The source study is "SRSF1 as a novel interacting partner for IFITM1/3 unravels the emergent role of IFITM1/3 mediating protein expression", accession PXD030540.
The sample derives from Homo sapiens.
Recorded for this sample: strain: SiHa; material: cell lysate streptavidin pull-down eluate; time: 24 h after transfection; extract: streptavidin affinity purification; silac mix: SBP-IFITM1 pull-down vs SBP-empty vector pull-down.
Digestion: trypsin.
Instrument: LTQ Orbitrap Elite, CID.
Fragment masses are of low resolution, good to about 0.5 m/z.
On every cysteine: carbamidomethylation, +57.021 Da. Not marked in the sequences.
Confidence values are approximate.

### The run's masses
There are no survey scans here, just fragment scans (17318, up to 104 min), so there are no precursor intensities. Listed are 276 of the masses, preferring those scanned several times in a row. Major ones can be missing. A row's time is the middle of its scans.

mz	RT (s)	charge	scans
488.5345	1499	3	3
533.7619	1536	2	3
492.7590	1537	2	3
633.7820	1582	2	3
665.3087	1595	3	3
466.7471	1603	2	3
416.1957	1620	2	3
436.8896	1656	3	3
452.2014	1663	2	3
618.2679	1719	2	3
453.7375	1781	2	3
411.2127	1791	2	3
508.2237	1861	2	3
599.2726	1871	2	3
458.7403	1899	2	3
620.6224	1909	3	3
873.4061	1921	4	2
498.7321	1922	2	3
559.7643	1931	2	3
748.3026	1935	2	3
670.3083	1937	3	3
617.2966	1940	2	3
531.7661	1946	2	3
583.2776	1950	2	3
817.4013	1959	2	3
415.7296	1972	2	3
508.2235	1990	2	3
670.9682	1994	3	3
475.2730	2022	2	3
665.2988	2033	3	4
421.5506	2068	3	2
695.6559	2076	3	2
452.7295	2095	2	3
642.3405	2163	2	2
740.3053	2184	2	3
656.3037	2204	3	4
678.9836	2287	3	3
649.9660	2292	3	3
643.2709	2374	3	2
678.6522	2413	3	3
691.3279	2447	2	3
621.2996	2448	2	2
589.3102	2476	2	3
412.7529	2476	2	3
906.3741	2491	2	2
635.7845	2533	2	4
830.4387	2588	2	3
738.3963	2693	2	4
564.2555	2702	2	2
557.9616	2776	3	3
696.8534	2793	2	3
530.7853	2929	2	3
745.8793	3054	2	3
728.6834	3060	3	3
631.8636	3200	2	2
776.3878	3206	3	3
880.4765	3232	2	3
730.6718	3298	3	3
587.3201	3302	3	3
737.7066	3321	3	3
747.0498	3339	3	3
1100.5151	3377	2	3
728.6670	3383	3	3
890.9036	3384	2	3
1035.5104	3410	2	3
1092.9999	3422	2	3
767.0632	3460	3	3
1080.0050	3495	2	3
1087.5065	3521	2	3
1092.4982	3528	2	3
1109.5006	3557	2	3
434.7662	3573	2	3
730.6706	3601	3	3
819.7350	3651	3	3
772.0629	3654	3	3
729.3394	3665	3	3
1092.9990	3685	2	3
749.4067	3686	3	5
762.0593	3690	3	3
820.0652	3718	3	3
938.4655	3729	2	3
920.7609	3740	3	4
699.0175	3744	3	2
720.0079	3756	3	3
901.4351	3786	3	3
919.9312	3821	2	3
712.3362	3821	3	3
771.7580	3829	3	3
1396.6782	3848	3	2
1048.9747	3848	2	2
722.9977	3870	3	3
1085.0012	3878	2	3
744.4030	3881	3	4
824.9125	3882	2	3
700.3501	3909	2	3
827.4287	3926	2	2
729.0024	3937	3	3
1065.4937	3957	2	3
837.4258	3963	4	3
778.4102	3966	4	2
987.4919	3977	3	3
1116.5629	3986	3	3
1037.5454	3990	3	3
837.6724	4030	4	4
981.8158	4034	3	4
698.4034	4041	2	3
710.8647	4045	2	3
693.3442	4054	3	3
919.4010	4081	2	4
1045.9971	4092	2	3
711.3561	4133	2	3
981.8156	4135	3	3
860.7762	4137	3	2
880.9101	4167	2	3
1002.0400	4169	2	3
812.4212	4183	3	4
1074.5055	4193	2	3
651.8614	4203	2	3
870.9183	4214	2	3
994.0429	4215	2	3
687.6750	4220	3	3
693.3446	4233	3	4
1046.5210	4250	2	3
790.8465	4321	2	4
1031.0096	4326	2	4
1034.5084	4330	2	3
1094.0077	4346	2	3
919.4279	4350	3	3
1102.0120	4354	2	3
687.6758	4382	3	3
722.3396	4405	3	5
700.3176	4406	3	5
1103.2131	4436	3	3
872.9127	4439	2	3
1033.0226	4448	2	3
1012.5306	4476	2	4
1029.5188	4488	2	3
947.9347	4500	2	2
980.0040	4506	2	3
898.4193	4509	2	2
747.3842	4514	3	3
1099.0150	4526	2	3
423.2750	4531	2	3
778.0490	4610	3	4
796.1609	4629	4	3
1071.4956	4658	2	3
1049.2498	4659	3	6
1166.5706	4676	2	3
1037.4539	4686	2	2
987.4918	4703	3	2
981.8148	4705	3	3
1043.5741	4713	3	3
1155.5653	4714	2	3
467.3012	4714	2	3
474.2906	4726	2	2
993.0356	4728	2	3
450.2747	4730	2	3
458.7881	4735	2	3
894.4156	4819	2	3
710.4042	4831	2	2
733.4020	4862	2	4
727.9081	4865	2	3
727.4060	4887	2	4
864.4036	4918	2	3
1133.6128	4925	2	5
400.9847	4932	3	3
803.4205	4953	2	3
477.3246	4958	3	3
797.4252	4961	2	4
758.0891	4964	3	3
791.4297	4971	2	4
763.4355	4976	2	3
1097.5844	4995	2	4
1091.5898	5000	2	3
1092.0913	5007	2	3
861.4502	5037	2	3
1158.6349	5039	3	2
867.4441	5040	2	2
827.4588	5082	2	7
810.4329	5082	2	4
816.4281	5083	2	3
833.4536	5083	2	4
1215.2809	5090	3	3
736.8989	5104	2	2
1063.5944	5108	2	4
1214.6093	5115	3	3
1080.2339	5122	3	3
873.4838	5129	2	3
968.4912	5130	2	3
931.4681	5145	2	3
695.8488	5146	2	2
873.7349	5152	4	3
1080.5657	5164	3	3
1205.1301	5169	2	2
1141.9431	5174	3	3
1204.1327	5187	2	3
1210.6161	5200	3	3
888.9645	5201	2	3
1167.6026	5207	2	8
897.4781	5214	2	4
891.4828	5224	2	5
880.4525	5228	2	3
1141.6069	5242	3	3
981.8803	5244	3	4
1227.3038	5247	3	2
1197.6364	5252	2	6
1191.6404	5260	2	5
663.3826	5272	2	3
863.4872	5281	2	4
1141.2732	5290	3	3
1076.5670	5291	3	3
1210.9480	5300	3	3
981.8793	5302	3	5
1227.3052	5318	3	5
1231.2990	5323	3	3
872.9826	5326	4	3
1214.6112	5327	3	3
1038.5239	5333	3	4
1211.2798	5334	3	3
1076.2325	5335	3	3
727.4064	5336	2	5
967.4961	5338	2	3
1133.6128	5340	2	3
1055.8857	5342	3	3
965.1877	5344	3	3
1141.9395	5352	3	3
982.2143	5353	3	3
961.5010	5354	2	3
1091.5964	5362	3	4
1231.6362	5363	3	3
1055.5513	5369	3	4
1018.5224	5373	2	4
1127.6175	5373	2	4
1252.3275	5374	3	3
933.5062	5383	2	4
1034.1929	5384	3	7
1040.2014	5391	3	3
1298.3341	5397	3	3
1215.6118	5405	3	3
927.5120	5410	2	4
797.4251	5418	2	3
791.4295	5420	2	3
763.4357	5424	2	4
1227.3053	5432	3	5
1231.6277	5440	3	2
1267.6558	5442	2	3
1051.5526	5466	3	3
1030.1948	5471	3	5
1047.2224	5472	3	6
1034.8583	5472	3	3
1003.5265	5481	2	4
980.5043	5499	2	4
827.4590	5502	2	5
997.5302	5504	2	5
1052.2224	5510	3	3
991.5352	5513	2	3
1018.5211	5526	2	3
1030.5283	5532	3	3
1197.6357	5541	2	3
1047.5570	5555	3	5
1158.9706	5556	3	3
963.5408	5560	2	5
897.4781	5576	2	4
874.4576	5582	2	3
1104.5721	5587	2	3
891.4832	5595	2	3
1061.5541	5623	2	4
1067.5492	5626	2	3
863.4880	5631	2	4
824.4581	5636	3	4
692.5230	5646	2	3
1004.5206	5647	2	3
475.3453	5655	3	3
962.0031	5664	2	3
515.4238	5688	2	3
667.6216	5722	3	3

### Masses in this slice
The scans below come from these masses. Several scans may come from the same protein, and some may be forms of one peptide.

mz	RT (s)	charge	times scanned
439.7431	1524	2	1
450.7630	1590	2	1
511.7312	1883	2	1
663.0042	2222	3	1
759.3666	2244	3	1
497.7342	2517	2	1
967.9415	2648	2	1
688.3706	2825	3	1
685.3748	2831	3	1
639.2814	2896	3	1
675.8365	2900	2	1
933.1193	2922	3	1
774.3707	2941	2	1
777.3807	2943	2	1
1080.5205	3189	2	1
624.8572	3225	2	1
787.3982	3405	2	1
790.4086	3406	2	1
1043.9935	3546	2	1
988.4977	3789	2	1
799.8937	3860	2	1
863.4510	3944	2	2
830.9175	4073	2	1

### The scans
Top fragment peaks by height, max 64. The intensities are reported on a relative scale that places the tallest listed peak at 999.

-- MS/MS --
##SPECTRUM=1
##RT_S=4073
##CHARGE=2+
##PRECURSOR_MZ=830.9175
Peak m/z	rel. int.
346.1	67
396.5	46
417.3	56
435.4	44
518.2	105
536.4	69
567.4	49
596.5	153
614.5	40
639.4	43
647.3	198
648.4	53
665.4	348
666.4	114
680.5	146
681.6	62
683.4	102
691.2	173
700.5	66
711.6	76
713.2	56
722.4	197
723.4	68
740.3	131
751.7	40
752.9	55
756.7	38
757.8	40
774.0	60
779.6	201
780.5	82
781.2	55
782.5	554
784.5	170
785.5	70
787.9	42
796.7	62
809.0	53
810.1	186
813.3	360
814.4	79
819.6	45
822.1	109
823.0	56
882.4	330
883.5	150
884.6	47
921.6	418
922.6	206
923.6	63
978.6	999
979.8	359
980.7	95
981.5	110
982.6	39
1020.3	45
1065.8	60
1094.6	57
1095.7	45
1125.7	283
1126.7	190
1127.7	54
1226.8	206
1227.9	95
Explained peaks: {"396.5": "y3+ +NTR[Label:13C(6)]", "596.5": "y5+ +SL", "711.6": "y6+ +D", "921.6": "y8+ +PL", "978.6": "y9+ +G", "1125.7": "y10+ +F", "1226.8": "y11+ +T", "435.4": "b4+", "536.4": "b5+ +T", "683.4": "b6+ +F", "740.3": "b7+ +G", "691.2": "y13-H2O++", "417.3": "b4-H2O+", "665.4": "b6-H2O+", "722.4": "b7-H2O+", "819.6": "b8-H2O+", "822.1": "precursor-H2O++", "666.4": "b6-H2O+ isotope", "723.4": "b7-H2O+ isotope", "922.6": "y8+ isotope", "979.8": "y9+ isotope", "1126.7": "y10+ isotope", "1227.9": "y11+ isotope"}
Sequence: DFTATFGPLDSLNTR[Label:13C(6)], high, 99%
Source protein: Pyruvate carboxylase, mitochondrial (PC, P11498)

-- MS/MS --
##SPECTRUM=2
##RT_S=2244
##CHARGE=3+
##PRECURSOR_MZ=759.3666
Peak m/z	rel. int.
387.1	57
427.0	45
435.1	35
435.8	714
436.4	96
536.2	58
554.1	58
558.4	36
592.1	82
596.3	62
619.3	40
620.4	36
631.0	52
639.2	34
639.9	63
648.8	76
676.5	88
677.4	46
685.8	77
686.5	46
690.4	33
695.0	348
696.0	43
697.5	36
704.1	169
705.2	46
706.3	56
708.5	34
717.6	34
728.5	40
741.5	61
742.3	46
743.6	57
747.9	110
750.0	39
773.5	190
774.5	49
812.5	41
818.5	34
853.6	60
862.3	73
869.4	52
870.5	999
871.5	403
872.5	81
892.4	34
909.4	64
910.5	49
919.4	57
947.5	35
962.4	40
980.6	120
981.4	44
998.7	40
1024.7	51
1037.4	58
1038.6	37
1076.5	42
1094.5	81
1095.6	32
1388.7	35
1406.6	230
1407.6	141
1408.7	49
Explained peaks: {"619.3": "y7+", "676.5": "y8+ +G", "773.5": "y9+ +P", "870.5": "y10+ +P", "435.8": "y10++", "592.1": "y13++ +PSQ", "648.8": "y15++ +GG", "947.5": "y24++", "1024.7": "y26++ +PG", "909.4": "b14+", "1037.4": "b16+ +AG", "1094.5": "b17+ +G", "596.3": "b18++ +P", "1406.6": "b20+ +SQ", "704.1": "b20++", "980.6": "y11-H2O+", "536.2": "b9-H2O+", "690.4": "b11-H2O+", "962.4": "b15-H2O+", "1076.5": "b17-H2O+", "695.0": "b20-H2O++", "677.4": "y8+ isotope", "774.5": "y9+ isotope", "871.5": "y10+ isotope", "981.4": "y11-H2O+ isotope", "1038.6": "b16+ isotope", "1095.6": "b17+ isotope", "1407.6": "b20+ isotope"}
Sequence: GGGGPGGGGPGGGSAGGPSQPPGGGGPGIR[Label:13C(6)], fairly high, 90%
Source protein: Far upstream element-binding protein 2 (KHSRP, Q92945)

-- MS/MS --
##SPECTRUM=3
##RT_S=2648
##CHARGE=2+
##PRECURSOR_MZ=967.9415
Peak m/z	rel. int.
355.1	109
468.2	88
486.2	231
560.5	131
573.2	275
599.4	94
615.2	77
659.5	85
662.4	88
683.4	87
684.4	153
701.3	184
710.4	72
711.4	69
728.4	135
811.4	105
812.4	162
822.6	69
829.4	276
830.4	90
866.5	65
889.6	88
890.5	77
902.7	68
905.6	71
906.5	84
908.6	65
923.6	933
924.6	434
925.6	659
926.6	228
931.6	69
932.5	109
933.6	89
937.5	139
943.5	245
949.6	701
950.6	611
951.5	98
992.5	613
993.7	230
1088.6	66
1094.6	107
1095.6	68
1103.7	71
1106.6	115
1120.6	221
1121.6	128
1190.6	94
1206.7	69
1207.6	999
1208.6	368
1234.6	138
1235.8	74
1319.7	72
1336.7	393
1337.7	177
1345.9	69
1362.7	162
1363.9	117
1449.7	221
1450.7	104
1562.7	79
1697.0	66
Explained peaks: {"573.2": "y5+", "701.3": "y6+ +Q", "829.4": "y7+ +Q", "992.5": "y8+ +Y", "1120.6": "y9+ +Q", "1207.6": "y10+ +S", "1336.7": "y11+ +E", "599.4": "b5+", "728.4": "b6+ +E", "943.5": "b8+ +SQ", "1106.6": "b9+ +Y", "1234.6": "b10+ +Q", "1362.7": "b11+ +Q", "683.4": "y6-H2O+", "684.4": "y6-NH3+", "811.4": "y7-H2O+", "812.4": "y7-NH3+", "1190.6": "y10-NH3+", "1319.7": "y11-NH3+", "902.7": "y15-H2O++", "710.4": "b6-H2O+", "1088.6": "b9-H2O+", "1562.7": "b13-H2O+", "1206.7": "a10+", "468.2": "b4-H2O+ or y4-H2O+", "486.2": "b4+ or y4+", "1449.7": "y12+ or b12+", "830.4": "y7+ isotope", "993.7": "y8+ isotope", "1121.6": "y9+ isotope", "1208.6": "y10+ isotope", "1337.7": "y11+ isotope", "1363.9": "b11+ isotope"}
Sequence: INEELESQYQQSMDSK[Label:13C(6)], high, 99%
Source protein: Small acidic protein (SMAP, O00193)

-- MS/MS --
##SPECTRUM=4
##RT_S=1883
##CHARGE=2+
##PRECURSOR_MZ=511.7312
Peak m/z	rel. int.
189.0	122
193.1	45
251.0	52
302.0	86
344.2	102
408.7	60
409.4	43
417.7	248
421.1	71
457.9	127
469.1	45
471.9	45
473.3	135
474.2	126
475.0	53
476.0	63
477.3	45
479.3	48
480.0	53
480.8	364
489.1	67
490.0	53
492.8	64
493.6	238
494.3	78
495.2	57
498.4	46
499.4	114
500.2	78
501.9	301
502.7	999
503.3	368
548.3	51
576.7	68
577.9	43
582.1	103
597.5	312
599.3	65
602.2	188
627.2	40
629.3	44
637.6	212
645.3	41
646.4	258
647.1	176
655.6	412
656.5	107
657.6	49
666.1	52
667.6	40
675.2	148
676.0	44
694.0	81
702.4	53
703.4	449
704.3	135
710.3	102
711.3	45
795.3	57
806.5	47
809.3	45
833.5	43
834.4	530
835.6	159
Explained peaks: {"344.2": "y2+ +YR[Label:13C(6)]", "473.3": "y3+ +E", "602.2": "y4+ +E", "703.4": "y5+ +T", "834.4": "y6+ +M", "417.7": "y6++", "189.0": "b2+ +TS", "421.1": "b4+ +MT", "302.0": "b3-H2O+ or y4++", "502.7": "precursor-H2O++", "704.3": "y5+ isotope", "835.6": "y6+ isotope"}
Sequence: TSMTEEYR[Label:13C(6)], high, 98%
Source protein: Far upstream element-binding protein 2 (KHSRP, Q92945)

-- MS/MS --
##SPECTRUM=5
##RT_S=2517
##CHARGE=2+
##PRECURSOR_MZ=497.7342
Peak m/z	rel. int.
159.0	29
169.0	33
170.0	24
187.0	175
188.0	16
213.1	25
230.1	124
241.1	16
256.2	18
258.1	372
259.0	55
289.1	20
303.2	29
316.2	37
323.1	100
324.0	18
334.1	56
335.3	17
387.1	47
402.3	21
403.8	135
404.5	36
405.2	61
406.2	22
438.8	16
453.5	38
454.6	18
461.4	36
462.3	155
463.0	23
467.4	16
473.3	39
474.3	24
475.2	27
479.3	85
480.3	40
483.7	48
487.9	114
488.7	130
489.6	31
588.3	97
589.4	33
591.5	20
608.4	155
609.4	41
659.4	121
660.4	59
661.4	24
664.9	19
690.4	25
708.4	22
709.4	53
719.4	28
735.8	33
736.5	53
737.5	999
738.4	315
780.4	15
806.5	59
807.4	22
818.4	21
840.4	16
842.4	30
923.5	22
Explained peaks: {"316.2": "y2+ +YK[Label:13C(6)]", "479.3": "y3+ +Y", "608.4": "y4+ +E", "737.5": "y5+ +E", "923.5": "y6+ +W", "258.1": "b2+ +AW", "387.1": "b3+ +E", "842.4": "b6+ +EYY", "719.4": "y5-H2O+", "230.1": "a2+", "462.3": "y3-NH3+ or y6++", "488.7": "precursor-H2O++", "159.0": "imm(W)", "609.4": "y4+ isotope", "738.4": "y5+ isotope"}
Sequence: AWEEYYK[Label:13C(6)], high, 99%
Source protein: Far upstream element-binding protein 2 (KHSRP, Q92945) (or a close relative)

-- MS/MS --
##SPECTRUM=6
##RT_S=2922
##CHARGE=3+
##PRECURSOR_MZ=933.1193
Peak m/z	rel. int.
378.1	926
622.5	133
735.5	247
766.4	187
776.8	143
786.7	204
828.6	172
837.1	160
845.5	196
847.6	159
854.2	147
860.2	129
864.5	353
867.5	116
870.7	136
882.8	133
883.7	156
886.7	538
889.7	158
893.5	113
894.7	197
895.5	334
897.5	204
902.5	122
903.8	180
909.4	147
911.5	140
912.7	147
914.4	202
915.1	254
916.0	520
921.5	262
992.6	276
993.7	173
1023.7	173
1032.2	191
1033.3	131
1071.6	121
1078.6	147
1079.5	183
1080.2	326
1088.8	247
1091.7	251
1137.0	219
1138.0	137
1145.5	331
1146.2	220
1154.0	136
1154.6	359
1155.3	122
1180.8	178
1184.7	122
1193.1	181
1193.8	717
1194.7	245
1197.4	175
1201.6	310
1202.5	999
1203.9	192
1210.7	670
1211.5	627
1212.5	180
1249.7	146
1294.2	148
Explained peaks: {"378.1": "y4+", "622.5": "y6+ +MI", "735.5": "y7+ +I", "864.5": "y8+ +E", "992.6": "y9+ +Q", "1091.7": "y10+ +V", "1249.7": "y12+ +GT", "893.5": "b9+", "1078.6": "b11+ +NA", "854.2": "b18++", "903.8": "b19++ +V", "1032.2": "b21++ +QE", "1088.8": "b22++ +I", "1210.7": "b24++ +MI", "1201.6": "b24-H2O++", "993.7": "y9+ isotope"}
Sequence: GGPPGQFHDNANGGQNGTVQEIMIPAGK[Label:13C(6)], fairly high, 90%
Source protein: Far upstream element-binding protein 2 (KHSRP, Q92945)

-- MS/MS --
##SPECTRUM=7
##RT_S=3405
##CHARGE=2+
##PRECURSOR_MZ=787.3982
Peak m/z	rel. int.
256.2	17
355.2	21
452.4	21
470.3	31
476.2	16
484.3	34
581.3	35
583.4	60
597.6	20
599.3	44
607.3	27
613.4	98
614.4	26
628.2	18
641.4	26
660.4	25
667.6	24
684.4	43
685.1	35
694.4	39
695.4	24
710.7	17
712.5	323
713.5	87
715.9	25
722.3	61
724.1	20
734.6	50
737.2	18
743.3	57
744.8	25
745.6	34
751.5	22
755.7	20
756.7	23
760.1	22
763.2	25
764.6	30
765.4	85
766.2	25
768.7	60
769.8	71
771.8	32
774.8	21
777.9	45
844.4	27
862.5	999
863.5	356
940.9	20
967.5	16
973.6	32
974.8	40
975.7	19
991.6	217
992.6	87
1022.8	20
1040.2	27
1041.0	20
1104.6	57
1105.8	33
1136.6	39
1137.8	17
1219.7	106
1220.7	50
Explained peaks: {"607.3": "y5+", "765.4": "y7+ +GT", "862.5": "y8+ +P", "991.6": "y9+ +E", "1104.6": "y10+ +L", "1219.7": "y11+ +D", "355.2": "b4+", "470.3": "b5+ +D", "583.4": "b6+ +L", "712.5": "b7+ +E", "844.4": "y8-H2O+", "452.4": "b5-H2O+", "694.4": "b7-H2O+", "713.5": "b7+ isotope", "863.5": "y8+ isotope", "992.6": "y9+ isotope", "1105.8": "y10+ isotope", "1220.7": "y11+ isotope"}
Sequence: AALVDLEPGTMDSVR, high, 99%
Source protein: Tubulin beta-6 chain (TUBB6, Q9BUF5)

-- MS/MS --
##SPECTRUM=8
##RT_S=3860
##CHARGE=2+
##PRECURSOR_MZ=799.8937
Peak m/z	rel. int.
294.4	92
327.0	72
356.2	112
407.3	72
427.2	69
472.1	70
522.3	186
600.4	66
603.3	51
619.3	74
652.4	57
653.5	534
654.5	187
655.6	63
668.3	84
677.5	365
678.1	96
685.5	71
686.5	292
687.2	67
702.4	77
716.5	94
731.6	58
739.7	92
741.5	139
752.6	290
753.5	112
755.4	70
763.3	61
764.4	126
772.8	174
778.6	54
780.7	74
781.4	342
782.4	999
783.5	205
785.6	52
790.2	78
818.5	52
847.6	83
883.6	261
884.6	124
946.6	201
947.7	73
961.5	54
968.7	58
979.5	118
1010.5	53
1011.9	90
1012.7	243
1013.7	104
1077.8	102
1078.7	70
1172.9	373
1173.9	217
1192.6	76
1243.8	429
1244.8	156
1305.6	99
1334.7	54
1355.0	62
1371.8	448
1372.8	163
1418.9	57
Explained peaks: {"294.4": "y2+ +LR[Label:13C(6)]", "407.3": "y3+ +I", "522.3": "y4+ +D", "653.5": "y5+ +M", "752.6": "y6+ +V", "883.6": "y7+ +M", "1012.7": "y8+ +E", "1172.9": "y9+ +C", "1243.8": "y10+ +A", "1371.8": "y11+ +Q", "686.5": "y11++", "356.2": "b3+ +VQQ", "427.2": "b4+ +A", "716.5": "b6+ +CE", "847.6": "b7+ +M", "946.6": "b8+ +V", "1192.6": "b10+ +MD", "1305.6": "b11+ +I", "1418.9": "b12+ +L", "677.5": "y11-H2O++", "741.5": "y12-H2O++", "654.5": "y5+ isotope", "753.5": "y6+ isotope", "884.6": "y7+ isotope", "947.7": "b8+ isotope", "1013.7": "y8+ isotope", "1173.9": "y9+ isotope", "1244.8": "y10+ isotope", "1372.8": "y11+ isotope"}
Sequence: VQQACEMVMDILR[Label:13C(6)], high, 99%
Source protein: Far upstream element-binding protein 2 (KHSRP, Q92945)

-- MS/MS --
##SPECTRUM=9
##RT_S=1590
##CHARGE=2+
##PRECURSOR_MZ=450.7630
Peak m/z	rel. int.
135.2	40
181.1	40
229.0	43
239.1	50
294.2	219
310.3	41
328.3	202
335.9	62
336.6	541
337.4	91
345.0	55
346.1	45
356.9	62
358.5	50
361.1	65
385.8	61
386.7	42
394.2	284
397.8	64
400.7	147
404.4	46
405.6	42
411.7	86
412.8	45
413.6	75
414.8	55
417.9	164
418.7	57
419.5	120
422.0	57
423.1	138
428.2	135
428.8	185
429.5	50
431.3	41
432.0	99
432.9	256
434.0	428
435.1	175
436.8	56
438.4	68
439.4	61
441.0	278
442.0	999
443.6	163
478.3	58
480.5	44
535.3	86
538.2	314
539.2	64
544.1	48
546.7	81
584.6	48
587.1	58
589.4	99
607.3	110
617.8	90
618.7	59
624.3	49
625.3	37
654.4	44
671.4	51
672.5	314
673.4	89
Explained peaks: {"181.1": "y1+ +R[Label:13C(6)]", "294.2": "y2+ +I", "423.1": "y3+ +E", "538.2": "y4+ +D", "672.5": "y5+ +K[Label:13C(6)]", "336.6": "y5++", "394.2": "y6++ +D", "478.3": "b4+", "607.3": "b5+ +E", "654.4": "y5-H2O+", "442.0": "precursor-H2O++", "539.2": "y4+ isotope", "673.4": "y5+ isotope"}
Sequence: LDK[Label:13C(6)]DEIR[Label:13C(6)], high, 99%
Source protein: Reticulocalbin-1 (RCN1, Q15293)

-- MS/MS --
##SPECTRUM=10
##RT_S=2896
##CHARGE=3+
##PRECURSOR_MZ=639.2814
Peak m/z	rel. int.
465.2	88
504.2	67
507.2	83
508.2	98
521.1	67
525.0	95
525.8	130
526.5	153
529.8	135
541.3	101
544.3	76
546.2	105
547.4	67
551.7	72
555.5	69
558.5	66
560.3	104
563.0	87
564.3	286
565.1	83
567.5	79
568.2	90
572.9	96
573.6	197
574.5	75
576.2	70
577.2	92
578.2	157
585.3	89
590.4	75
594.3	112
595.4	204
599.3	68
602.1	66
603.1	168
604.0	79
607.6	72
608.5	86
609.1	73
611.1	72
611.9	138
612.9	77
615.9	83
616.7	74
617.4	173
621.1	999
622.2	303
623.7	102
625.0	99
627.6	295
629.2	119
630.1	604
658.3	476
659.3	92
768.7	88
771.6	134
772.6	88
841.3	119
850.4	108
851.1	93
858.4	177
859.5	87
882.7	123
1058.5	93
Explained peaks: {"658.3": "y5+", "858.4": "y7+ +SI", "850.4": "y14++", "1058.5": "b9+", "529.8": "b9++", "621.1": "b11-H2O++", "465.2": "b8++ or a4+", "630.1": "b11++ or b5+", "659.3": "y5+ isotope", "859.5": "y7+ isotope"}
Sequence: DTFEHDPSESIDEFNK[Label:13C(6)], medium, 65%
Source protein: Bcl-2-associated transcription factor 1 (BCLAF1, Q9NYF8), if the peptide is right

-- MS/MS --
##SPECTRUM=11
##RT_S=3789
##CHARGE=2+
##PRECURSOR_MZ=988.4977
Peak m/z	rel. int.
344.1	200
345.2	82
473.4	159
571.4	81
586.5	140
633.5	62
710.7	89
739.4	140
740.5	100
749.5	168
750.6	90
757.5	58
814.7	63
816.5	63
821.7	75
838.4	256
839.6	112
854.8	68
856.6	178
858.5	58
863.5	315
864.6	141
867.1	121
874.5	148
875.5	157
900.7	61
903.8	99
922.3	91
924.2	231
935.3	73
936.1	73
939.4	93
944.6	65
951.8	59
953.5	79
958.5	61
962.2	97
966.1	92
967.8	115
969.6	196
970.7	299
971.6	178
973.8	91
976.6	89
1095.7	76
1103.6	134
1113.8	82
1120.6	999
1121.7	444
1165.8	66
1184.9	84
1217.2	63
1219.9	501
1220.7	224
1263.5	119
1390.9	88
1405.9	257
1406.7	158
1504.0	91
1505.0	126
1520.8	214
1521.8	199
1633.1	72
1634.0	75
Explained peaks: {"344.1": "y2+ +YR[Label:13C(6)]", "473.4": "y3+ +E", "586.5": "y4+ +L", "749.5": "y5+ +Y", "863.5": "y6+ +N", "1120.6": "y8+ +QE", "1219.9": "y9+ +V", "1405.9": "y10+ +W", "1520.8": "y11+ +D", "875.5": "y13++ +TQ", "571.4": "b5+", "757.5": "b6+ +W", "856.6": "b7+ +V", "1113.8": "b9+ +QE", "1390.9": "b11+ +NY", "1504.0": "b12+ +L", "1633.1": "b13+ +E", "1103.6": "y8-NH3+", "739.4": "b6-H2O+", "1095.7": "b9-H2O+", "750.6": "y5+ isotope", "864.6": "y6+ isotope", "1121.7": "y8+ isotope", "1521.8": "y11+ isotope", "1634.0": "b13+ isotope"}
Sequence: LLTQDWVQENYLEYR[Label:13C(6)], high, 99%
Source protein: Melanoma-associated antigen 4 (MAGEA4, P43358) (or a close relative)

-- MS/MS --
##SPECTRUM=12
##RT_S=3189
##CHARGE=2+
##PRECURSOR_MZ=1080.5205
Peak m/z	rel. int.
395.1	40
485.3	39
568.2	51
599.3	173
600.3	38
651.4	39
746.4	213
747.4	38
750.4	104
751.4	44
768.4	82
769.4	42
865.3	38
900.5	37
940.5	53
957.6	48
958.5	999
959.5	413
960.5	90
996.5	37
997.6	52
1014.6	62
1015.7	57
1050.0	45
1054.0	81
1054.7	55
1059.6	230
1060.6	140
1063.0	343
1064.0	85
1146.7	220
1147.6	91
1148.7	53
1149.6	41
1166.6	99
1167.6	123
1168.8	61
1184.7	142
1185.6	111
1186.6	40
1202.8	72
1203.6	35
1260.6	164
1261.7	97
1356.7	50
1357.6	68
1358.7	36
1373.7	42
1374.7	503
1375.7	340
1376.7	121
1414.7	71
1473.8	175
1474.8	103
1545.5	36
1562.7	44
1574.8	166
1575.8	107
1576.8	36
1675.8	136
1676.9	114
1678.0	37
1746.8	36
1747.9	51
Explained peaks: {"599.3": "y6+", "746.4": "y7+ +F", "958.5": "y9+ +PD", "1059.6": "y10+ +T", "1146.7": "y11+ +S", "1260.6": "y12+ +N", "1374.7": "y13+ +N", "1473.8": "y14+ +V", "1574.8": "y15+ +T", "1675.8": "y16+ +T", "1746.8": "y17+ +A", "485.3": "b6+", "900.5": "b10+", "1014.6": "b11+ +N", "1202.8": "b13+ +ST", "1414.7": "b15+ +PD", "940.5": "y9-H2O+", "1356.7": "y13-H2O+", "1357.6": "y13-NH3+", "568.2": "b7-H2O+", "768.4": "b9-H2O+", "996.5": "b11-H2O+", "997.6": "b11-NH3+", "1184.7": "b13-H2O+", "1747.9": "b18-H2O+", "600.3": "y6+ isotope", "747.4": "y7+ isotope", "959.5": "y9+ isotope", "1060.6": "y10+ isotope", "1147.6": "y11+ isotope", "1203.6": "b13+ isotope", "1261.7": "y12+ isotope", "1358.7": "y13-NH3+ isotope", "1375.7": "y13+ isotope", "1474.8": "y14+ isotope", "1575.8": "y15+ isotope", "1676.9": "y16+ isotope"}
Sequence: IGGDAATTVNNSTPDFGFGGQK[Label:13C(6)], high, 99%
Source protein: Far upstream element-binding protein 2 (KHSRP, Q92945)

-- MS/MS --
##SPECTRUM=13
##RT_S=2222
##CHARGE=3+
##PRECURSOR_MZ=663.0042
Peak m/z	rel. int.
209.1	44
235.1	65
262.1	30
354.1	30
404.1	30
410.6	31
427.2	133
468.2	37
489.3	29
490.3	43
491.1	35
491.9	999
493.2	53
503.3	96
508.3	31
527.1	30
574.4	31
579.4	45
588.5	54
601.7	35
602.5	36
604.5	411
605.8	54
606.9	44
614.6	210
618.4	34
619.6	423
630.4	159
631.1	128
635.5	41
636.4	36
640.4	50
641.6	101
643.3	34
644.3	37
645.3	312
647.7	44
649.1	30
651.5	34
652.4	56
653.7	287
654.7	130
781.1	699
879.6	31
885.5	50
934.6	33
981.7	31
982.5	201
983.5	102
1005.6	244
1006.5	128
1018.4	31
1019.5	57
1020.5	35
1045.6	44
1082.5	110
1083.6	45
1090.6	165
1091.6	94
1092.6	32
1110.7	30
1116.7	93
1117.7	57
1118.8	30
Explained peaks: {"885.5": "y7+", "982.5": "y8+ +P", "491.9": "y8++", "1110.7": "y10+ +GA", "604.5": "y11++ +P", "781.1": "y14++ +PQQ", "427.2": "b4+", "652.4": "b6+ +PQ", "934.6": "b9+ +QPG", "1005.6": "b10+ +A", "503.3": "b10++", "643.3": "y5-NH3+", "983.5": "y8+ isotope", "1006.5": "b10+ isotope"}
Sequence: IGQQPQQPGAPPQQDYTK[Label:13C(6)], fairly high, 90%
Source protein: Far upstream element-binding protein 2 (KHSRP, Q92945)

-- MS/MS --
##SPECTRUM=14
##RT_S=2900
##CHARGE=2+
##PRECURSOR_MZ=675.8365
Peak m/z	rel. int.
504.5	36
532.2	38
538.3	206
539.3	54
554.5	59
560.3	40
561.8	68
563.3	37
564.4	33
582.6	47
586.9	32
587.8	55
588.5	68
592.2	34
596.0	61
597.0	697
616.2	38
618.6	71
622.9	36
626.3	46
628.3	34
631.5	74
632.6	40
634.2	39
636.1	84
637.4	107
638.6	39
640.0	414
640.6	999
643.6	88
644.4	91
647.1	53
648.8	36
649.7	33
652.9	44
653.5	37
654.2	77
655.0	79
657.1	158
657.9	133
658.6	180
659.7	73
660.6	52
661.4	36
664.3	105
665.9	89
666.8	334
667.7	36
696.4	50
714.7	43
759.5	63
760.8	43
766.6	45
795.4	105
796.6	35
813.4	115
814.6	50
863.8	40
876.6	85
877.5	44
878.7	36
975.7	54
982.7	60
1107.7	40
Explained peaks: {"538.3": "y4+", "637.4": "y5+ +V", "597.0": "y10++", "813.4": "b8+", "696.4": "b7-H2O+", "795.4": "b8-H2O+", "666.8": "precursor-H2O++", "539.3": "y4+ isotope", "638.6": "y5+ isotope", "796.6": "b8-H2O+ isotope"}
Sequence: GTPLDTEVPMER[Label:13C(6)], high, 98%
Source protein: Pyruvate carboxylase, mitochondrial (PC, P11498)

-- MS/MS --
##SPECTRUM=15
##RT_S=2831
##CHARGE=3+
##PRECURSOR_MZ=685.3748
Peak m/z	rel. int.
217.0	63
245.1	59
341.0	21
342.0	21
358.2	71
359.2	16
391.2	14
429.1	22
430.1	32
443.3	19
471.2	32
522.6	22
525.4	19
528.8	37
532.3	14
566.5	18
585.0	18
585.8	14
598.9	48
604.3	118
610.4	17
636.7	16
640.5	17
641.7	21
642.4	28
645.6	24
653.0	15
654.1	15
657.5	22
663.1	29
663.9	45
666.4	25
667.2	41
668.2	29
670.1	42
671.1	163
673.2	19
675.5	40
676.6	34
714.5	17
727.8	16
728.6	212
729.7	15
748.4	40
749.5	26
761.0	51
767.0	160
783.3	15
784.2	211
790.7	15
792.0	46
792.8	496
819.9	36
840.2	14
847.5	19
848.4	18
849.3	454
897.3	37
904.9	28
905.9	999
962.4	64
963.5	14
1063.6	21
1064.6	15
Explained peaks: {"598.9": "y10++", "642.4": "y11++ +S", "671.1": "y12++ +G", "728.6": "y13++ +D", "792.8": "y14++ +Q", "849.3": "y15++ +I", "905.9": "y16++ +L", "604.3": "y16+++", "245.1": "b2+ +MI", "358.2": "b3+ +L", "471.2": "b4+ +I", "784.2": "y14-NH3++", "217.0": "a2+", "359.2": "b3+ isotope"}
Sequence: MILIQDGSQNTNVDK[Label:13C(6)]PLR[Label:13C(6)], high, 99%
Source protein: Far upstream element-binding protein 2 (KHSRP, Q92945)

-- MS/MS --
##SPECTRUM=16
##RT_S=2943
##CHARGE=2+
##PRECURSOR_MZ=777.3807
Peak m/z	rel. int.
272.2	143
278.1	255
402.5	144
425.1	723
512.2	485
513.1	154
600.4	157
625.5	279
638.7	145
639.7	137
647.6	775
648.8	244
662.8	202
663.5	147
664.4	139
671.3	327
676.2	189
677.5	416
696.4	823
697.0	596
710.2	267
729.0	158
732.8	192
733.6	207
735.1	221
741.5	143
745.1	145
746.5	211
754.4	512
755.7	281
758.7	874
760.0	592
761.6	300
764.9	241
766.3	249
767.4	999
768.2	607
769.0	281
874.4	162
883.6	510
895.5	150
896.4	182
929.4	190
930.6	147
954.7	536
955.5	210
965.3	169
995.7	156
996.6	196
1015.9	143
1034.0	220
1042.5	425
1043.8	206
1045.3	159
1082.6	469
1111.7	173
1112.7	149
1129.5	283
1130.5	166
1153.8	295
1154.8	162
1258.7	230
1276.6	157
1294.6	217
Explained peaks: {"278.1": "y2+ +PR[Label:13C(6)]", "425.1": "y3+ +F", "512.2": "y4+ +S", "625.5": "y5+ +L", "754.4": "y6+ +E", "883.6": "y7+ +E", "954.7": "y8+ +A", "1082.6": "y9+ +Q", "1153.8": "y10+ +A", "677.5": "y12++ +AE", "272.2": "b3+ +AEA", "600.4": "b6+ +EAQ", "671.3": "b7+ +A", "929.4": "b9+ +EE", "1042.5": "b10+ +L", "1129.5": "b11+ +S", "1276.6": "b12+ +F", "1258.7": "b12-H2O+", "513.1": "y4+ isotope", "955.5": "y8+ isotope", "1130.5": "b11+ isotope", "1154.8": "y10+ isotope"}
Sequence: AEAEAQAEELSFPR[Label:13C(6)], high, 99%
Source protein: Pyruvate carboxylase, mitochondrial (PC, P11498)

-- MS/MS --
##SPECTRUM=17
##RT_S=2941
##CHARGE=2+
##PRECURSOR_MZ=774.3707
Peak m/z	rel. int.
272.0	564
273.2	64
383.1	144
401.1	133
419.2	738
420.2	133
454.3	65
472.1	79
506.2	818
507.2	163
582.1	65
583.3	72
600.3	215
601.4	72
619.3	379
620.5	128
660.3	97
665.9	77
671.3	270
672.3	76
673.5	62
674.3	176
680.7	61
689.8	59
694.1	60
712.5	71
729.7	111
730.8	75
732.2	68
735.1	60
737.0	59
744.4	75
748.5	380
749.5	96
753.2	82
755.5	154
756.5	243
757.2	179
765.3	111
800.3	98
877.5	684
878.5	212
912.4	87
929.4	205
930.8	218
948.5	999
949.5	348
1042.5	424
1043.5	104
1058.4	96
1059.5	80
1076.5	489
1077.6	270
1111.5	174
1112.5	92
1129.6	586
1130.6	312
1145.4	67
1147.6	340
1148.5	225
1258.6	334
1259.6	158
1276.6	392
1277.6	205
Relative to scan 16, the neutral mass is about 6.02 Da lighter. Shared peaks include scan 16's b6+, b7+, b9+, b10+ and b11+. Moved by the same mass: scan 16's y3+ to 419.2, y4+ to 506.2, y5+ to 619.3, y6+ to 748.5, y7+ to 877.5.
Explained peaks: {"419.2": "y3+ +FPR", "506.2": "y4+ +S", "619.3": "y5+ +L", "748.5": "y6+ +E", "877.5": "y7+ +E", "948.5": "y8+ +A", "1076.5": "y9+ +Q", "1147.6": "y10+ +A", "674.3": "y12++ +AE", "401.1": "b4+", "472.1": "b5+ +A", "600.3": "b6+ +Q", "671.3": "b7+ +A", "800.3": "b8+ +E", "929.4": "b9+ +E", "1042.5": "b10+ +L", "1129.6": "b11+ +S", "1058.4": "y9-H2O+", "383.1": "b4-H2O+", "454.3": "b5-H2O+", "583.3": "b6-NH3+", "912.4": "b9-NH3+", "1111.5": "b11-H2O+", "1258.6": "b12-H2O+", "272.0": "b3+ or y2+", "1276.6": "y11+ or b12+", "765.3": "precursor-H2O++", "420.2": "y3+ isotope", "507.2": "y4+ isotope", "672.3": "b7+ isotope", "749.5": "y6+ isotope", "878.5": "y7+ isotope", "949.5": "y8+ isotope", "1043.5": "b10+ isotope", "1077.6": "y9+ isotope", "1112.5": "b11-H2O+ isotope", "1130.6": "b11+ isotope", "1148.5": "y10+ isotope"}
Sequence: AEAEAQAEELSFPR, high, 99%
Source protein: Pyruvate carboxylase, mitochondrial (PC, P11498)

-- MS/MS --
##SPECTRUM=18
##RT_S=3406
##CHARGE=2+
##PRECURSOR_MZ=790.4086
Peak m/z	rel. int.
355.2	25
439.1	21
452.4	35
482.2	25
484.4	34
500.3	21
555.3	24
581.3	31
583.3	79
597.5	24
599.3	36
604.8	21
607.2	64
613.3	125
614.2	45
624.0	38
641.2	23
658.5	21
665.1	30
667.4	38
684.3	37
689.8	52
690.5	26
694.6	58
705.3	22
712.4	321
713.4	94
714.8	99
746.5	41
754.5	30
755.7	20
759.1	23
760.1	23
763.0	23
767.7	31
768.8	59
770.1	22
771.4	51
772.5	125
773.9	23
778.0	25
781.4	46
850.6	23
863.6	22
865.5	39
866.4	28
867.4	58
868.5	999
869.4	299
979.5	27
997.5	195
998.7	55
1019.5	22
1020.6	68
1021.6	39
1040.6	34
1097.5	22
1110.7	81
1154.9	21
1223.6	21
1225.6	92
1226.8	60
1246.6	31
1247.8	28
Compared with scan 7, this peptide measures about 6.02 Da heavier. Shared peaks include that scan's b6+ and b7+. Shifted by that mass: scan 7's y5+ to 613.3, y7+ to 771.4, y8+ to 868.5, y9+ to 997.5, y10+ to 1110.7.
Explained peaks: {"613.3": "y5+", "771.4": "y7+ +GT", "868.5": "y8+ +P", "997.5": "y9+ +E", "1110.7": "y10+ +L", "1225.6": "y11+ +D", "583.3": "b6+", "712.4": "b7+ +E", "979.5": "y9-H2O+", "452.4": "b5-H2O+", "555.3": "a6+", "614.2": "y5+ isotope", "713.4": "b7+ isotope", "869.4": "y8+ isotope", "998.7": "y9+ isotope", "1226.8": "y11+ isotope"}
Sequence: AALVDLEPGTMDSVR[Label:13C(6)], high, 99%
Source protein: Tubulin beta-6 chain (TUBB6, Q9BUF5)

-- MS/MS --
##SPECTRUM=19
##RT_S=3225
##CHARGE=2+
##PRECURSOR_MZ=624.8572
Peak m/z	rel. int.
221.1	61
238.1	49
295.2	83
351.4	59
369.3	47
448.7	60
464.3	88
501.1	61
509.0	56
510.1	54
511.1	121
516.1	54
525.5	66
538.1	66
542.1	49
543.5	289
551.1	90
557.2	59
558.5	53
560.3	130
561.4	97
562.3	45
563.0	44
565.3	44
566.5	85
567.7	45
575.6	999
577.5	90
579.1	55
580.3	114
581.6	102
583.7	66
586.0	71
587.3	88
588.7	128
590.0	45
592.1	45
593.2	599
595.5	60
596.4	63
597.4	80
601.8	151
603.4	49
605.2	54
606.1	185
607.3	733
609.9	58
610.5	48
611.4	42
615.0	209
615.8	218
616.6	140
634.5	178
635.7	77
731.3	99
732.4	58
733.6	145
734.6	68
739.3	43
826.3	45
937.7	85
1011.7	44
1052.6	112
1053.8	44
Explained peaks: {"238.1": "y2+ +GR[Label:13C(6)]", "351.4": "y3+ +I", "464.3": "y4+ +I", "577.5": "y5+ +L", "634.5": "y6+ +G", "733.6": "y7+ +V", "937.7": "y9+ +GM[Oxidation]", "1052.6": "y10+ +D", "575.6": "y11++ +P", "369.3": "b4+", "516.1": "b5+ +M[Oxidation]", "1011.7": "b10+", "221.1": "y2-NH3+", "560.3": "y5-NH3+", "566.5": "y11-H2O++", "597.4": "b6-H2O+", "615.8": "precursor-H2O++", "635.7": "y6+ isotope", "734.6": "y7+ isotope", "1053.8": "y10+ isotope"}
Sequence: VPDGM[Oxidation]VGLIIGR[Label:13C(6)], high, 99%
Source protein: Far upstream element-binding protein 2 (KHSRP, Q92945)

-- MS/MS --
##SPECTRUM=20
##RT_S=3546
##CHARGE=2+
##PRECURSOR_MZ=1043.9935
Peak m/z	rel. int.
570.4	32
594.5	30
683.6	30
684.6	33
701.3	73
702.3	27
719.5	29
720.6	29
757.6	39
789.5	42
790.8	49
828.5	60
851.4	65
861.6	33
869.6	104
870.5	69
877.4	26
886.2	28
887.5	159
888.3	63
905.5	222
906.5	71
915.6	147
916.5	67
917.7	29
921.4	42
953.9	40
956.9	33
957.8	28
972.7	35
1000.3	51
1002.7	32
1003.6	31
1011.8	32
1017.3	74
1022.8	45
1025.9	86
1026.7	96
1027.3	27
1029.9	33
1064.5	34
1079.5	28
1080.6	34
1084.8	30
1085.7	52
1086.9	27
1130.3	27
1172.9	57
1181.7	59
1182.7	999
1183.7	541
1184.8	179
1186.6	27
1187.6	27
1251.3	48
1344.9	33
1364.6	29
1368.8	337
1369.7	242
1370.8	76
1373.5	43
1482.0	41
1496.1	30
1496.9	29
Explained peaks: {"594.5": "y5+", "757.6": "y6+ +Y", "828.5": "y7+ +A", "915.6": "y8+ +S", "1085.7": "y10+ +GL", "1182.7": "y11+ +P", "1368.8": "y12+ +W", "719.5": "b8+", "905.5": "b9+ +W", "887.5": "b9-H2O+", "877.4": "a9+", "888.3": "b9-H2O+ isotope", "906.5": "b9+ isotope", "916.5": "y8+ isotope", "1086.9": "y10+ isotope", "1183.7": "y11+ isotope", "1369.7": "y12+ isotope"}
Sequence: SSATSGDIWPGLSAYDNSPR[Label:13C(6)], high, 99%
Source protein: Bcl-2-associated transcription factor 1 (BCLAF1, Q9NYF8)

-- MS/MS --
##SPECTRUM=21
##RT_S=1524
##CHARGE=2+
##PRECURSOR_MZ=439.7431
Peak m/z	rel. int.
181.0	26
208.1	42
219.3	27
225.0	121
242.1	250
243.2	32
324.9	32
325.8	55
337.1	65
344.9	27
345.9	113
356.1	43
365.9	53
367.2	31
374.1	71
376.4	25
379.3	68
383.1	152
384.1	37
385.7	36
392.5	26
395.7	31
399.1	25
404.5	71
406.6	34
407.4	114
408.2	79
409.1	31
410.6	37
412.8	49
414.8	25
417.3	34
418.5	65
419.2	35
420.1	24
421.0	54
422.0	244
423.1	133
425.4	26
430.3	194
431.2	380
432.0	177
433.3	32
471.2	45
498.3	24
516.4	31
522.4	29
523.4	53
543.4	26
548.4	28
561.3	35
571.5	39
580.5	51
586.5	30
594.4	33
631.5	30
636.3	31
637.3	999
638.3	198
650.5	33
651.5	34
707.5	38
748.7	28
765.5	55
Explained peaks: {"181.0": "y1+ +R[Label:13C(6)]", "337.1": "y3+ +GV", "523.4": "y5+ +DA", "637.3": "y6+ +N", "765.5": "y7+ +Q", "383.1": "y7++", "242.1": "b2+ +IQ", "356.1": "b3+ +N", "471.2": "b4+ +D", "225.0": "b2-NH3+", "431.2": "precursor-H2O++", "638.3": "y6+ isotope"}
Sequence: IQNDAGVR[Label:13C(6)], high, 99%
Source protein: Far upstream element-binding protein 2 (KHSRP, Q92945) (or a close relative)

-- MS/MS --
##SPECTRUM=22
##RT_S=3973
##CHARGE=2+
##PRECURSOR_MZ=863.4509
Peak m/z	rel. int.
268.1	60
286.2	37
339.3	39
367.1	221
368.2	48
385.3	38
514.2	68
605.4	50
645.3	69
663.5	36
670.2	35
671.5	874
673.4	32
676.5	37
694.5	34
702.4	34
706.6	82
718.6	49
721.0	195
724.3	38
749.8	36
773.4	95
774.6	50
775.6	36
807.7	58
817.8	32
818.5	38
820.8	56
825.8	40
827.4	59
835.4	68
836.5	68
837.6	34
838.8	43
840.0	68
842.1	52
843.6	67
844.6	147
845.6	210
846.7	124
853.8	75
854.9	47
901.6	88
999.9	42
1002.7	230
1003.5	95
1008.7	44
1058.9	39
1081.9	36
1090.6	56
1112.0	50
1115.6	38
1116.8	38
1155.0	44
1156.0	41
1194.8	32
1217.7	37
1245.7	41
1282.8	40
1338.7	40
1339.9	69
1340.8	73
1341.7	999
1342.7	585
Explained peaks: {"514.2": "y4+", "645.3": "y5+ +M", "773.4": "y6+ +Q", "901.6": "y7+ +Q", "1002.7": "y8+ +T", "1115.6": "y9+ +L", "1341.7": "y11+ +PE", "671.5": "y11++", "721.0": "y12++ +V", "286.2": "b3+ +ALT", "385.3": "b4+ +V", "724.3": "b7+ +PEL", "268.1": "b3-H2O+", "706.6": "b7-H2O+", "1194.8": "b11-H2O+", "367.1": "y3+ or b4-H2O+", "774.6": "y6+ isotope", "1342.7": "y11+ isotope"}
Sequence: ALTVPELTQQMFDAR[Label:13C(6)], high, 99%
Source protein: Tubulin beta-6 chain (TUBB6, Q9BUF5)

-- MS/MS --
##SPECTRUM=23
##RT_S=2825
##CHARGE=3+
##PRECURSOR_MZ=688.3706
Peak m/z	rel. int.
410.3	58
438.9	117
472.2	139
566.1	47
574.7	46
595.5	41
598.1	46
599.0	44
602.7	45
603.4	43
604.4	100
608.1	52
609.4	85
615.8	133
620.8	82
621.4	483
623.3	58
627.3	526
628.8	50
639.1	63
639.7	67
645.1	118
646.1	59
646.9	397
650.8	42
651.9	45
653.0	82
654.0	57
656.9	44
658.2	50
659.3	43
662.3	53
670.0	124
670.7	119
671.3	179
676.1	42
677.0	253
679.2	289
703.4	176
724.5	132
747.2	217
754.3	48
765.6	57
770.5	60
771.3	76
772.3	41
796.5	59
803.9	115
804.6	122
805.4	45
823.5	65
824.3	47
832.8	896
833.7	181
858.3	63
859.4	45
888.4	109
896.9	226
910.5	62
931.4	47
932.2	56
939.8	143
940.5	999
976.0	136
Explained peaks: {"472.2": "y4+", "609.4": "y5+ +H", "438.9": "y8++ +GPI", "803.9": "y15++", "832.8": "y16++ +G", "896.9": "y17++ +Q", "939.8": "y18++ +S", "627.3": "y18+++", "976.0": "y19++ +A", "671.3": "b14++", "796.5": "b16++ +IH"}
Sequence: LASQGDSISSQLGPIHPPPR[Label:13C(6)], high, 99%
Source protein: Far upstream element-binding protein 2 (KHSRP, Q92945)

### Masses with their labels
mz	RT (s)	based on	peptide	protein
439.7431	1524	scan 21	IQNDAGVR[Label:13C(6)]	KHSRP (or a close relative)
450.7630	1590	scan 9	LDK[Label:13C(6)]DEIR[Label:13C(6)]	RCN1
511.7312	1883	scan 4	TSMTEEYR[Label:13C(6)]	KHSRP
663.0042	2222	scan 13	IGQQPQQPGAPPQQDYTK[Label:13C(6)]	KHSRP
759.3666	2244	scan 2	GGGGPGGGGPGGGSAGGPSQPPGGGGPGIR[Label:13C(6)]	KHSRP
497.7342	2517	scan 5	AWEEYYK[Label:13C(6)]	KHSRP (or a close relative)
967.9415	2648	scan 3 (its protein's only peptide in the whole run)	INEELESQYQQSMDSK[Label:13C(6)]	SMAP (rests on one peptide)
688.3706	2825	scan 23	LASQGDSISSQLGPIHPPPR[Label:13C(6)]	KHSRP
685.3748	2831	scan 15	MILIQDGSQNTNVDK[Label:13C(6)]PLR[Label:13C(6)]	KHSRP
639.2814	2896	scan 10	DTFEHDPSESIDEFNK[Label:13C(6)] (uncertain)	BCLAF1, if the peptide is right
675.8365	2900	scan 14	GTPLDTEVPMER[Label:13C(6)]	PC
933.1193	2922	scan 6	GGPPGQFHDNANGGQNGTVQEIMIPAGK[Label:13C(6)]	KHSRP
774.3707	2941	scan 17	AEAEAQAEELSFPR	PC
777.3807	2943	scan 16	AEAEAQAEELSFPR[Label:13C(6)]	PC
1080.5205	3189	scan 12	IGGDAATTVNNSTPDFGFGGQK[Label:13C(6)]	KHSRP
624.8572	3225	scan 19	VPDGM[Oxidation]VGLIIGR[Label:13C(6)]	KHSRP
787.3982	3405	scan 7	AALVDLEPGTMDSVR	TUBB6
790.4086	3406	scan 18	AALVDLEPGTMDSVR[Label:13C(6)]	TUBB6
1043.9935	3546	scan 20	SSATSGDIWPGLSAYDNSPR[Label:13C(6)]	BCLAF1
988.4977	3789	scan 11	LLTQDWVQENYLEYR[Label:13C(6)]	MAGEA4 (or a close relative)
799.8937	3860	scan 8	VQQACEMVMDILR[Label:13C(6)]	KHSRP
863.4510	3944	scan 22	ALTVPELTQQMFDAR[Label:13C(6)]	TUBB6
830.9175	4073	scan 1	DFTATFGPLDSLNTR[Label:13C(6)]	PC

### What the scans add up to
- Scans 1, 14, 16 and 17: 3 peptides of Pyruvate carboxylase, mitochondrial (PC, P11498). These scans cover residues 819-830, 929-942 and 1022-1036 of its 1178 residues.
- Scans 2, 4, 5, 6, 8, 12, 13, 15, 19, 21 and 23: 11 peptides of Far upstream element-binding protein 2 (KHSRP, Q92945). These scans cover residues 41-70, 88-109, 123-162, 217-244, 267-284, 292-304, 348-355, 621-627 and 629-646 of its 711 residues. 2 of the peptides could also come from a close relative.
- Scans 7, 18 and 22: 2 peptides of Tubulin beta-6 chain (TUBB6, Q9BUF5). These scans cover residues 63-77 and 283-297 of its 446 residues.